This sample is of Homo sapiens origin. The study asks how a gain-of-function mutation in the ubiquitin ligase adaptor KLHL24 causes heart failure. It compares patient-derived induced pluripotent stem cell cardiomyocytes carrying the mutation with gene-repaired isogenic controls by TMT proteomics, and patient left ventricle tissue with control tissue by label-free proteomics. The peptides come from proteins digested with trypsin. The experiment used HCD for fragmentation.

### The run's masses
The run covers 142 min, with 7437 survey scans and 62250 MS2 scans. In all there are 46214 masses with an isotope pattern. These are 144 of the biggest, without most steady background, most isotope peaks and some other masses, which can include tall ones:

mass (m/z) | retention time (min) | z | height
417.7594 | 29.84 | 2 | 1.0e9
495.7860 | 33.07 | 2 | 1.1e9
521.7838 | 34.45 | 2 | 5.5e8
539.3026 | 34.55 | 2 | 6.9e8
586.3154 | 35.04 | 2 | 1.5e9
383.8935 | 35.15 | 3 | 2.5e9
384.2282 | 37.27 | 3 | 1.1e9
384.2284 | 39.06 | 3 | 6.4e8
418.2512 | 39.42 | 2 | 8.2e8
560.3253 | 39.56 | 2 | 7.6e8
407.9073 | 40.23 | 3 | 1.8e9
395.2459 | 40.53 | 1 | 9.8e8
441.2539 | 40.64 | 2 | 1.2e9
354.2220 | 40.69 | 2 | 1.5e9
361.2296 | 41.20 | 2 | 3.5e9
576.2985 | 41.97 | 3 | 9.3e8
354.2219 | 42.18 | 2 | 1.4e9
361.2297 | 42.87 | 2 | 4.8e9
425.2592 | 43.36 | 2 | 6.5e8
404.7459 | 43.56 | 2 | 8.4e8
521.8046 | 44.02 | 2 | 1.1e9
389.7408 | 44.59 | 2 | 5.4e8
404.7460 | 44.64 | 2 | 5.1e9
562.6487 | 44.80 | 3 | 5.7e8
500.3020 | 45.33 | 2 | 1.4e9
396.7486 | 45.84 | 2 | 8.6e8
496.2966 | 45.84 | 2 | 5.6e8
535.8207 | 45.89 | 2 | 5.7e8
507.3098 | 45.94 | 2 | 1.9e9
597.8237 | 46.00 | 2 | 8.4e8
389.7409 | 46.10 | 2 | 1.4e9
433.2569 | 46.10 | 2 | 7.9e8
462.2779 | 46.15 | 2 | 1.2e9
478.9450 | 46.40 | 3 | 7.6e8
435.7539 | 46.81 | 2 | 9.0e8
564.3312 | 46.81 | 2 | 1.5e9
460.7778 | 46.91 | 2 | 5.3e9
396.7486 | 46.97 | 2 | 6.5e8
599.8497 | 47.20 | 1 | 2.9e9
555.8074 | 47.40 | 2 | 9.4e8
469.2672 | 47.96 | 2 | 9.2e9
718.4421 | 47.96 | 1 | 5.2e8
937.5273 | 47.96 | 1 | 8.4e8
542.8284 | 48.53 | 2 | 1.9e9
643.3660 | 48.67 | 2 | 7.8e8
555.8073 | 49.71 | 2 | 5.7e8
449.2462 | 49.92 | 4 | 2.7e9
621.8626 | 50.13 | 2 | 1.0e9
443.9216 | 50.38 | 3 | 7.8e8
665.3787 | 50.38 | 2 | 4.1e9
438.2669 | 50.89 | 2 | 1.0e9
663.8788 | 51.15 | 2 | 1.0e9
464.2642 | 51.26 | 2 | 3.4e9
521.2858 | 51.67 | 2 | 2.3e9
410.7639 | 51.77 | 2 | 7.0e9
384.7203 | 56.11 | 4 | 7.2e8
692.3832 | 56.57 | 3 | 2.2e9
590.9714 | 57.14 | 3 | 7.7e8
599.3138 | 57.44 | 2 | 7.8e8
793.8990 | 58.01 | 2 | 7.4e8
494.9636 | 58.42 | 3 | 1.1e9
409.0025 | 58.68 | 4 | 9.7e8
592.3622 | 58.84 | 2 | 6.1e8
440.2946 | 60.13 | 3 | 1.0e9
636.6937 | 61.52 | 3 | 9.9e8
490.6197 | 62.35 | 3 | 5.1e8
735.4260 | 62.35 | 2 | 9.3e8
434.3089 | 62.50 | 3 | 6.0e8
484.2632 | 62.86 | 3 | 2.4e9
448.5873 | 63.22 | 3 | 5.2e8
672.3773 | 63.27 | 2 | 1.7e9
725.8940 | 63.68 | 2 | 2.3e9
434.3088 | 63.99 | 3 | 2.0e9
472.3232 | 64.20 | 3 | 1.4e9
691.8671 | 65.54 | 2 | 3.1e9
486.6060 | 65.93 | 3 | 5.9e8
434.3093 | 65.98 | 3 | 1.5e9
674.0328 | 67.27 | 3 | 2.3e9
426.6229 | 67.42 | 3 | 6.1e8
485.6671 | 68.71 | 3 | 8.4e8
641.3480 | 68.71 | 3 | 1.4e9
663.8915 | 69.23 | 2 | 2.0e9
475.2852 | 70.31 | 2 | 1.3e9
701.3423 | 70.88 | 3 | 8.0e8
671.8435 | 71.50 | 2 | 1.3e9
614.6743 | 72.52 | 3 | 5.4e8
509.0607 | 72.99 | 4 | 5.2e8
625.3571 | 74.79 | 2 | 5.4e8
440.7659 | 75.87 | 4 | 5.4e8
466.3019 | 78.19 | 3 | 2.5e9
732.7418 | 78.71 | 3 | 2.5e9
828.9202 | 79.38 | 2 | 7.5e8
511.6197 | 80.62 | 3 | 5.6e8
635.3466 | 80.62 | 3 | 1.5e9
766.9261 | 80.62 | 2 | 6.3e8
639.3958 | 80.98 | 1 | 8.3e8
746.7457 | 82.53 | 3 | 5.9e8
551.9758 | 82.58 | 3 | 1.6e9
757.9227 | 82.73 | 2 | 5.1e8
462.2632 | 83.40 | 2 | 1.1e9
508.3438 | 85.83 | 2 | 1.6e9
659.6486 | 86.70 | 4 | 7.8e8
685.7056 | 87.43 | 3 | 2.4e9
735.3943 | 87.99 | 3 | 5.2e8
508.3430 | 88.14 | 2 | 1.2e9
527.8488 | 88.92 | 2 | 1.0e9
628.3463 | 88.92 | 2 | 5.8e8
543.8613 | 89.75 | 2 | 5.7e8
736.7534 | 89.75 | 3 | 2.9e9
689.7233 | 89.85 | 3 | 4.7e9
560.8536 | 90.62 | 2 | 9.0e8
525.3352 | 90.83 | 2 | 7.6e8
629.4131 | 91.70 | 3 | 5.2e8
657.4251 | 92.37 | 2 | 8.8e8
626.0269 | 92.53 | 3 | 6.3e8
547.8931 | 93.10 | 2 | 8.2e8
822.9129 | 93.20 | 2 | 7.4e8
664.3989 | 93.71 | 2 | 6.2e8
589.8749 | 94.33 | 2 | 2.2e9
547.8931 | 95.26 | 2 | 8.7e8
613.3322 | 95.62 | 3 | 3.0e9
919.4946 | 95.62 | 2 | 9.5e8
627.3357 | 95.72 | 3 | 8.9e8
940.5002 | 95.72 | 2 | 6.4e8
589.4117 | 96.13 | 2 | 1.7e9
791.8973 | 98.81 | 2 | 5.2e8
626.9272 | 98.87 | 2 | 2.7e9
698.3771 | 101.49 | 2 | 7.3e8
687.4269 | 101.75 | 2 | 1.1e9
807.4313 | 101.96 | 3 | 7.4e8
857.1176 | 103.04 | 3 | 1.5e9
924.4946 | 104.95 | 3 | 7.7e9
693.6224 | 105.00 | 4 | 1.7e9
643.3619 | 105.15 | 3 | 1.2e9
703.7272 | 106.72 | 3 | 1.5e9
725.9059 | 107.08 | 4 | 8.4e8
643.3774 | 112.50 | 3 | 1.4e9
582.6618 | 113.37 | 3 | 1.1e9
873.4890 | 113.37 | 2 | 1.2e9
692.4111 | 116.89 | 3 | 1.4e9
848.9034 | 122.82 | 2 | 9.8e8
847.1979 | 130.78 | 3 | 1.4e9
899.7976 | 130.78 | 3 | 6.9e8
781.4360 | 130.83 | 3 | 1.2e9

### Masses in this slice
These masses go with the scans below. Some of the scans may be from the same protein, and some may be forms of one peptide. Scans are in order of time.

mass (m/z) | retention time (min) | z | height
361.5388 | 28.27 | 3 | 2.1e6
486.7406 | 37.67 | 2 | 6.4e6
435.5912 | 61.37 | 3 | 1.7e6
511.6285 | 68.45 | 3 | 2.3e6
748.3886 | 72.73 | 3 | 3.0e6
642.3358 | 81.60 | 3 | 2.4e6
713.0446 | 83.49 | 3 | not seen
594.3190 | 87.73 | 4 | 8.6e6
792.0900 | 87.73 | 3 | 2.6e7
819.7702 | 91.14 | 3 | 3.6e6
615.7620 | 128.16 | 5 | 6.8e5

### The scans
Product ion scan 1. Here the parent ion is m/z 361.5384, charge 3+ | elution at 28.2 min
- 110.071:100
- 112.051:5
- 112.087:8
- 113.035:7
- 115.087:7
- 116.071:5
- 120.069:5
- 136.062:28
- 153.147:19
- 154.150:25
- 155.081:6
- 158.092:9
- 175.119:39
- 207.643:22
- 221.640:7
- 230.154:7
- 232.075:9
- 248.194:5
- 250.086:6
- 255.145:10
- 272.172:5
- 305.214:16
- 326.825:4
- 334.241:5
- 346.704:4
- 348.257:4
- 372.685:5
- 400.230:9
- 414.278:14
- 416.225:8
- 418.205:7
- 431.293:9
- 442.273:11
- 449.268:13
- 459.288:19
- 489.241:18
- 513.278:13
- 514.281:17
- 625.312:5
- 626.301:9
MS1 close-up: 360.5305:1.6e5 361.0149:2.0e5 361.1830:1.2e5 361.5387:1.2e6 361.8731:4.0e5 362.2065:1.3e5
Leading candidate: [TMTpro]-HQPGSPR
Match confidence: 98%
Other possibilities: nothing close
Protein: Protein YIPF1 (YIPF1, Q9Y548)
Fragment ions:
- 110.071: imm(H)
- 112.087: imm(R-NH3)
- 155.081: internal-PG
- 158.092: y1-NH3
- 175.119: y1
- 221.640: b1²⁺
- 255.145: y2-NH3
- 272.172: y2
- 305.214: intact tag
- 414.278: a1
- 416.225: y4
- 442.273: b1
- 513.278: y5

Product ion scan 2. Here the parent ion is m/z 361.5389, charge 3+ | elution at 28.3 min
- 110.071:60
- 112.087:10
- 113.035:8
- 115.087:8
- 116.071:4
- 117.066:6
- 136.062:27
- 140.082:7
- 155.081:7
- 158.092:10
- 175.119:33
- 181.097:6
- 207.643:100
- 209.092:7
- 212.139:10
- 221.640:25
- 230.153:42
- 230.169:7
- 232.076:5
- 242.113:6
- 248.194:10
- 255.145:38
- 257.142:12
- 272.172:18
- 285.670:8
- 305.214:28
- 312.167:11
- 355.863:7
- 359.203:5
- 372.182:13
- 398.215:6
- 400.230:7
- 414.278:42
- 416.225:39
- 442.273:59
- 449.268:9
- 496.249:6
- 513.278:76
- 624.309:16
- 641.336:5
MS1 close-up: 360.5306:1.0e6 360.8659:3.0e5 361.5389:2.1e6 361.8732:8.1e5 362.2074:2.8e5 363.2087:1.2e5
The same precursor as scan 1 and at about the same time. The peaks in common include that scan's b1, b1²⁺, y1, y2, y4 and y5.
Leading candidate: [TMTpro]-HQPGSPR
Match confidence: 99%
Other possibilities: nothing close
Protein: Protein YIPF1 (YIPF1, Q9Y548)
Fragment ions:
- 110.071: imm(H)
- 112.087: imm(R-NH3)
- 155.081: internal-PG
- 158.092: y1-NH3
- 175.119: y1
- 221.640: b1²⁺
- 242.113: internal-PGS
- 255.145: y2-NH3
- 257.142: y5²⁺
- 272.172: y2
- 285.670: b2²⁺
- 305.214: intact tag
- 312.167: y6-H2O²⁺
- 355.863: precursor-NH3³⁺
- 359.203: y3
- 398.215: y4-H2O
- 414.278: a1
- 416.225: y4
- 442.273: b1
- 496.249: y5-NH3
- 513.278: y5
- 624.309: y6-NH3
- 641.336: y6

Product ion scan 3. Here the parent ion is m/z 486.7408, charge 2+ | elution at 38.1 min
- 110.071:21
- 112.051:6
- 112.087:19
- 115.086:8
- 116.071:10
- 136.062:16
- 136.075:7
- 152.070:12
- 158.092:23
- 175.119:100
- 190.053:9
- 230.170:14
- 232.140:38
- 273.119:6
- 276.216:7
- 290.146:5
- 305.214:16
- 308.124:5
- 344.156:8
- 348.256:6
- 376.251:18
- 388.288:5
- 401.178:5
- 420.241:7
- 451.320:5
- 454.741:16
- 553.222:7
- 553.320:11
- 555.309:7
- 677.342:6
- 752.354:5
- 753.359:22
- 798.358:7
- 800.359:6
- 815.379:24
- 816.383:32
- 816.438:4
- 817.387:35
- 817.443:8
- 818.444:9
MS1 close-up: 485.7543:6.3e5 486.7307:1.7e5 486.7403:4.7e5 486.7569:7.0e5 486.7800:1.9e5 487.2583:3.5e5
Leading candidate: unidentified

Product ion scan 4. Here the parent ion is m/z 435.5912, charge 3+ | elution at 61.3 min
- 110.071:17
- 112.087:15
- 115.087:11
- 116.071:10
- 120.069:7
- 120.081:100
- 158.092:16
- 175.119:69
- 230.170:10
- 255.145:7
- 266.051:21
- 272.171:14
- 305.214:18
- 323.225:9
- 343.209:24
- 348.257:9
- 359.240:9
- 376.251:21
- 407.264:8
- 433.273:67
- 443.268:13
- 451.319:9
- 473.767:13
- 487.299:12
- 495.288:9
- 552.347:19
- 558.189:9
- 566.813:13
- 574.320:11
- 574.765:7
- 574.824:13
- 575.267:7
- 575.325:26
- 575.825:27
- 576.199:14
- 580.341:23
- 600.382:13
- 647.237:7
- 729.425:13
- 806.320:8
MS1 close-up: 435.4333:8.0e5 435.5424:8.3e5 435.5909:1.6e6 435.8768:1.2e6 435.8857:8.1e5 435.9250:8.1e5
Leading candidate: [TMTpro]-DRELQALR
Match confidence: 99%
Other possibilities: nothing close
Protein: Kinesin-like protein KIF1C (KIF1C, O43896)
Fragment ions:
- 112.087: imm(R-NH3)
- 158.092: y1-NH3
- 175.119: y1
- 305.214: intact tag
- 359.240: y3
- 443.268: y7²⁺
- 473.767: b5²⁺
- 487.299: y4
- 600.382: y5
- 729.425: y6

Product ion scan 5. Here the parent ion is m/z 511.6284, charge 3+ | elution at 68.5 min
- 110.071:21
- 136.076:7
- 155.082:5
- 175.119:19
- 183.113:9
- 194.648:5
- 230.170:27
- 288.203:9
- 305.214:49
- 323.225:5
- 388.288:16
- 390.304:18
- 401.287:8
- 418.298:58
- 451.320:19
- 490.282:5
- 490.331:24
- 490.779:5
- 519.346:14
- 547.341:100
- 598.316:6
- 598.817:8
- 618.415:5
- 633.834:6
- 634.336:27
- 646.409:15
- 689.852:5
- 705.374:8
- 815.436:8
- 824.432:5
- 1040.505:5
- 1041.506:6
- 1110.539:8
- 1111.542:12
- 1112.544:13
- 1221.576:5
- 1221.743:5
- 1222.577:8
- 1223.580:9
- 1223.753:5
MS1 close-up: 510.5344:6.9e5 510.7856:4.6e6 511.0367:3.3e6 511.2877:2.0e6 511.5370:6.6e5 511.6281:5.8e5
Leading candidate: GK[TMTpro]LDGNQDLIR
Match confidence: 85%
Other possibilities: nothing close
Protein: Isocitrate dehydrogenase [NADP], mitochondrial (IDH2, P48735)
Fragment ions:
- 175.119: y1
- 288.203: y2
- 305.214: intact tag
- 401.287: y3
- 490.331: b2
- 815.436: y7

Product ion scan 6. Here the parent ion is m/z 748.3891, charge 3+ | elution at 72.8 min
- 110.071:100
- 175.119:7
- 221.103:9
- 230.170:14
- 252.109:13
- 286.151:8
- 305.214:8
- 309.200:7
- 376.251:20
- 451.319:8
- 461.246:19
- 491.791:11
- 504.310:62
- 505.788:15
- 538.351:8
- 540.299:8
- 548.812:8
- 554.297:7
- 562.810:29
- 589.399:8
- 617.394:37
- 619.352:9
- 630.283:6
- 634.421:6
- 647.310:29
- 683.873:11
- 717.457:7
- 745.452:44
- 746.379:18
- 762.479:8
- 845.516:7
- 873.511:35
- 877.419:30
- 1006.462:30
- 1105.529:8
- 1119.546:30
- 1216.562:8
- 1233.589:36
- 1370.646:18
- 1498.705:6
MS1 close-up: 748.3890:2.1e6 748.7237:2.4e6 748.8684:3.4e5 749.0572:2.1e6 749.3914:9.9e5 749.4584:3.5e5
Leading candidate: [TMTpro]-AQLQQHNLEMVGEGTRQ
Match confidence: 99%
Other possibilities: nothing close
Protein: Upstream stimulatory factor 2 (USF2, Q15853)
Fragment ions:
- 110.071: imm(H)
- 252.109: internal-HN
- 286.151: y2-NH3
- 305.214: intact tag
- 376.251: b1
- 461.246: y4
- 504.310: b2
- 505.788: b6²⁺
- 554.297: b7-NH3²⁺
- 562.810: b7²⁺
- 589.399: a3
- 617.394: b3
- 619.352: b8²⁺
- 630.283: y6-NH3
- 647.310: y6
- 683.873: b9²⁺
- 717.457: a4
- 745.452: b4
- 746.379: y7
- 845.516: a5
- 873.511: b5
- 877.419: y8
- 1006.462: y9
- 1119.546: y10
- 1216.562: y11-NH3
- 1233.589: y11
- 1370.646: y12
- 1498.705: y13

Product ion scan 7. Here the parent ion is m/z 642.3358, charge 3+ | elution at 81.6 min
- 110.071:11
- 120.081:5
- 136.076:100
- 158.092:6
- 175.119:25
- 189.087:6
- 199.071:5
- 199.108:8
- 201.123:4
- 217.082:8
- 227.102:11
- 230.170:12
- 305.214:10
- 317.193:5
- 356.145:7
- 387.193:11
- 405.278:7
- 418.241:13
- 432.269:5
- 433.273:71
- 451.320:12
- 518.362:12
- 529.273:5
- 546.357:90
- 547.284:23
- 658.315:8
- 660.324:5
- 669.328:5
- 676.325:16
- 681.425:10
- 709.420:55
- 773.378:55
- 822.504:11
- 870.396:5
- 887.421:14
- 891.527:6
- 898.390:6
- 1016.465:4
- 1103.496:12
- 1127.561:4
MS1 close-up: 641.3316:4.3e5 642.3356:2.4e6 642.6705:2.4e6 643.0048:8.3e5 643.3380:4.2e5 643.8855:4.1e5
Leading candidate: [TMTpro]-QIYLSENPEETAAR
Match confidence: 99%
Other possibilities: nothing close
Protein: DCC-interacting protein 13-alpha (APPL1, Q9UKG1)
Fragment ions:
- 136.076: imm(Y)
- 158.092: y1-NH3
- 175.119: y1
- 189.087: internal-SE-CO
- 199.071: internal-SE-H2O
- 199.108: internal-PE-CO
- 201.123: internal-LS
- 217.082: internal-SE
- 227.102: internal-PE
- 305.214: intact tag
- 317.193: y3
- 356.145: internal-PEE
- 387.193: y7²⁺
- 405.278: a1
- 418.241: y4
- 433.273: b1
- 518.362: a2
- 529.273: y5-H2O
- 546.357: b2
- 547.284: y5
- 658.315: y6-H2O
- 676.325: y6
- 681.425: a3
- 709.420: b3
- 773.378: y7
- 822.504: b4
- 870.396: y8-NH3
- 887.421: y8
- 891.527: b5-H2O
- 1016.465: y9
- 1103.496: y10

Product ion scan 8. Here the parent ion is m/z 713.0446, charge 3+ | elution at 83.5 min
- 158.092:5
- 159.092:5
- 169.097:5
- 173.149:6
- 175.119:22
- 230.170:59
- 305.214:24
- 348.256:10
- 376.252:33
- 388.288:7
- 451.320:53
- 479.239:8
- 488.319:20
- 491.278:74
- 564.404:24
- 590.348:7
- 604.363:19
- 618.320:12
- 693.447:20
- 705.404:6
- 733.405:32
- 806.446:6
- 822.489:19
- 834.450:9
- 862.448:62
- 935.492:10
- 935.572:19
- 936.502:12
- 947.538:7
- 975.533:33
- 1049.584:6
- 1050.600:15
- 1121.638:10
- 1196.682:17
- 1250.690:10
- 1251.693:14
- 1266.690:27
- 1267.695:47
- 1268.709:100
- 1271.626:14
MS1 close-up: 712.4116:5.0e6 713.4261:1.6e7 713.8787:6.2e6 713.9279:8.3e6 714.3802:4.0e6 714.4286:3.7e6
Leading candidate: [TMTpro]-HSAENNWIEEATK[TMTpro]
Match confidence: 60%
Other possibilities: nothing close
Protein: Dynein axonemal light chain 1 (DNAL1, Q4LDG9), if the peptide is right
Fragment ions:
- 159.092: imm(W)
- 305.214: intact tag
- 451.320: y1
- 479.239: b6²⁺
Likely co-fragmented peptide: [TMTpro]-ADIEEIK[TMTpro], 2+, precursor 713.43. Ions: b2 491.278, y2 564.404, b3 604.363, y3 693.447, b4 733.405, y4 822.489, b5 862.448, y5 935.572, b6 975.533, y6 1050.600

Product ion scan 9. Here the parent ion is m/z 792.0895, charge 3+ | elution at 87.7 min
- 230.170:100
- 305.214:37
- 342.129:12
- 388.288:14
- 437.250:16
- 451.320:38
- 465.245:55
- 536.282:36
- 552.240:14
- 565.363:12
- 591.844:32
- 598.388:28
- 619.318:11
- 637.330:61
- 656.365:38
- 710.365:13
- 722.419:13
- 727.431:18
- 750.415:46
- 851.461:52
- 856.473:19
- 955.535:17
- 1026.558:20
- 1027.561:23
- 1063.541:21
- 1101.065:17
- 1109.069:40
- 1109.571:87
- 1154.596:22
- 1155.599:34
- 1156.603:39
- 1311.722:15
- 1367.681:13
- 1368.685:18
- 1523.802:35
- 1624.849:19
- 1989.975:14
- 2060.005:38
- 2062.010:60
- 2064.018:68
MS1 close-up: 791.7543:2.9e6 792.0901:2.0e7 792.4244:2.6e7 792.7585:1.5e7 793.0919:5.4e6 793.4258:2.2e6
Leading candidate: [TMTpro]-C[Carbamidomethyl]ATITPDEARVEEFK[TMTpro]
Match confidence: 99%
Other possibilities: nothing close
Protein: Isocitrate dehydrogenase [NADP], mitochondrial (IDH2, P48735)
Fragment ions:
- 305.214: intact tag
- 342.129: internal-PDE
- 437.250: a1
- 451.320: y1
- 465.245: b1
- 536.282: b2
- 591.844: y7²⁺
- 598.388: y2
- 619.318: b3-H2O
- 637.330: b3
- 656.365: y8²⁺
- 710.365: b10²⁺
- 722.419: a4
- 727.431: y3
- 750.415: b4
- 851.461: b5
- 856.473: y4
- 955.535: y5
- 1063.541: b7
- 1311.722: y8
- 1523.802: y10
- 1624.849: y11

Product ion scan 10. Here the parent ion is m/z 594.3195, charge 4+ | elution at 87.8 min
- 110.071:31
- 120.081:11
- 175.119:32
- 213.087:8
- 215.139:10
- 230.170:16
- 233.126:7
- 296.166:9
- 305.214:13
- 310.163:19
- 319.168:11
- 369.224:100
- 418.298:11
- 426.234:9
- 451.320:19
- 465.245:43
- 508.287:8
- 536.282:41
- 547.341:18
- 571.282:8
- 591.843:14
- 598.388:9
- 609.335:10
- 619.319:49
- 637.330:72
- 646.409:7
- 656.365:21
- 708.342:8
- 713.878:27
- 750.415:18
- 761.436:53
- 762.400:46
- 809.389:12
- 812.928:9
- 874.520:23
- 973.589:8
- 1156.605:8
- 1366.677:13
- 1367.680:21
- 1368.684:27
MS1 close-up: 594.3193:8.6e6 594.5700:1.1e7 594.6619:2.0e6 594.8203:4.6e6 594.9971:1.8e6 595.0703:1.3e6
Same neutral mass as scan 9, in a different charge state and at about the same time. Recurring here: scan 9's b1, b2, b3, b4, y1, y2, y7²⁺ and y8²⁺.
Leading candidate: [TMTpro]-C[Carbamidomethyl]ATITPDEARVEEFK[TMTpro]
Match confidence: 99%
Other possibilities: nothing close
Protein: Isocitrate dehydrogenase [NADP], mitochondrial (IDH2, P48735)
Fragment ions:
- 120.081: imm(F)
- 213.087: internal-PD
- 215.139: internal-TI
- 305.214: intact tag
- 451.320: y1
- 465.245: b1
- 508.287: a2
- 536.282: b2
- 591.843: y7²⁺
- 598.388: y2
- 609.335: a3
- 619.319: b3-H2O
- 637.330: b3
- 656.365: y8²⁺
- 713.878: y9²⁺
- 750.415: b4
- 762.400: y10²⁺
- 812.928: y11²⁺
Likely co-fragmented peptide: [TMTpro]-IEVDLVTHSDPPR, 3+, precursor 594.66. Ions: y1 175.119, y3 369.224, b2 547.341, y5 571.282, b3 646.409, y6 708.342, b4 761.436, y7 809.389, b5 874.520, b6 973.589

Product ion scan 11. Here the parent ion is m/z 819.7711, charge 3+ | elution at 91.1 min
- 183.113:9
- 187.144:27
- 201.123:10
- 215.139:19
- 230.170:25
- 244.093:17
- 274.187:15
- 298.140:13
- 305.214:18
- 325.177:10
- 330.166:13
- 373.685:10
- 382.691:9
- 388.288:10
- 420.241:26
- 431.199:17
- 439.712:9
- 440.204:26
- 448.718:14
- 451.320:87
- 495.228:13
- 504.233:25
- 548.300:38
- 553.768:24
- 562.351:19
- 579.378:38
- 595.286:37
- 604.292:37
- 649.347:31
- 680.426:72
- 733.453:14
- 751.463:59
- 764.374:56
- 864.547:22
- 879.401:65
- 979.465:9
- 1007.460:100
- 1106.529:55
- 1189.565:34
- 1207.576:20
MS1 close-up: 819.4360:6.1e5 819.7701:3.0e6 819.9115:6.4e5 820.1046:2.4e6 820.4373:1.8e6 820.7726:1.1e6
Leading candidate: [TMTpro]-DQTDDQVTIDSALATQK[TMTpro]
Match confidence: 99%
Other possibilities: nothing close
Protein: Isocitrate dehydrogenase [NADP], mitochondrial (IDH2, P48735)
Fragment ions:
- 183.113: internal-VT-H2O
- 187.144: internal-TI-CO
- 201.123: internal-VT
- 215.139: internal-TI
- 244.093: internal-DQ
- 305.214: intact tag
- 330.166: internal-TID
- 420.241: b1
- 451.320: y1
- 548.300: b2
- 562.351: y2-NH3
- 579.378: y2
- 649.347: b3
- 680.426: y3
- 733.453: y4-H2O
- 751.463: y4
- 764.374: b4
- 864.547: y5
- 879.401: b5
- 979.465: a6
- 1007.460: b6
- 1106.529: b7
- 1189.565: b8-H2O
- 1207.576: b8

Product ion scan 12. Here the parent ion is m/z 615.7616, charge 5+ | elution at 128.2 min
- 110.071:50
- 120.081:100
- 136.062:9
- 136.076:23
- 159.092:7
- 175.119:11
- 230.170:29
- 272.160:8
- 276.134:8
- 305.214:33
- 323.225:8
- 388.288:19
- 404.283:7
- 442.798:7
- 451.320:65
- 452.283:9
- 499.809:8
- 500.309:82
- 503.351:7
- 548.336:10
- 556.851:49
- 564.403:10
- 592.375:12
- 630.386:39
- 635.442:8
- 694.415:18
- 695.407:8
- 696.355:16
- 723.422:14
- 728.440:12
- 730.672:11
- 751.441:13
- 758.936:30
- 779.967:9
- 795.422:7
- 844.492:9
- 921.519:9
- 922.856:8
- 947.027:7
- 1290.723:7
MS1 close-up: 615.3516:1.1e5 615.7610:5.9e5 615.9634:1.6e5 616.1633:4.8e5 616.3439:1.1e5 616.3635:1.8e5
Leading candidate: [TMTpro]-FK[TMTpro]DIFQEIFDK[TMTpro]HYK[TMTpro]
Match confidence: 99%
Other possibilities: nothing close
Protein: Isocitrate dehydrogenase [NADP], mitochondrial (IDH2, P48735)
Fragment ions:
- 110.071: imm(H)
- 120.081: imm(F)
- 136.076: imm(Y)
- 276.134: internal-FQ
- 305.214: intact tag
- 442.798: b2²⁺
- 451.320: y1
- 452.283: b1
- 500.309: b3²⁺
- 548.336: b4-NH3²⁺
- 556.851: b4²⁺
- 592.375: y4²⁺
- 630.386: b5²⁺
- 694.415: b6²⁺
- 695.407: internal-FDK[TMTpro]
- 723.422: y6²⁺
- 751.441: y3
- 758.936: b7²⁺
- 779.967: y7²⁺
- 844.492: y8²⁺

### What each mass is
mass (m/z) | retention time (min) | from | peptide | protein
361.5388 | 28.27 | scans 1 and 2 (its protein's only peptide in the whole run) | [TMTpro]-HQPGSPR | YIPF1 (rests on one peptide)
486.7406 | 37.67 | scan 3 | no label | -
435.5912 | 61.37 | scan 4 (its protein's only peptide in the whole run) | [TMTpro]-DRELQALR | KIF1C (rests on one peptide)
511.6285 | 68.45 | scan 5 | GK[TMTpro]LDGNQDLIR | IDH2
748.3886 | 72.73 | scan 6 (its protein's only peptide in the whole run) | [TMTpro]-AQLQQHNLEMVGEGTRQ | USF2 (rests on one peptide)
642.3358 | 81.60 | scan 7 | [TMTpro]-QIYLSENPEETAAR | APPL1
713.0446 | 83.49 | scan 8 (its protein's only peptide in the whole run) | [TMTpro]-HSAENNWIEEATK[TMTpro] (uncertain) | DNAL1, if the peptide is right (rests on one peptide)
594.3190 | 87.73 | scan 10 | [TMTpro]-C[Carbamidomethyl]ATITPDEARVEEFK[TMTpro] | IDH2
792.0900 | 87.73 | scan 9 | [TMTpro]-C[Carbamidomethyl]ATITPDEARVEEFK[TMTpro] | IDH2
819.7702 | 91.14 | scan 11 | [TMTpro]-DQTDDQVTIDSALATQK[TMTpro] | IDH2
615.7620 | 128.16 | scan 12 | [TMTpro]-FK[TMTpro]DIFQEIFDK[TMTpro]HYK[TMTpro] | IDH2

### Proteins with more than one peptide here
- Scans 5, 9, 10, 11 and 12: 4 peptides of Isocitrate dehydrogenase [NADP], mitochondrial (IDH2, P48735). These scans cover residues 90-106, 113-127, 262-275 and 383-393 of its 452 residues.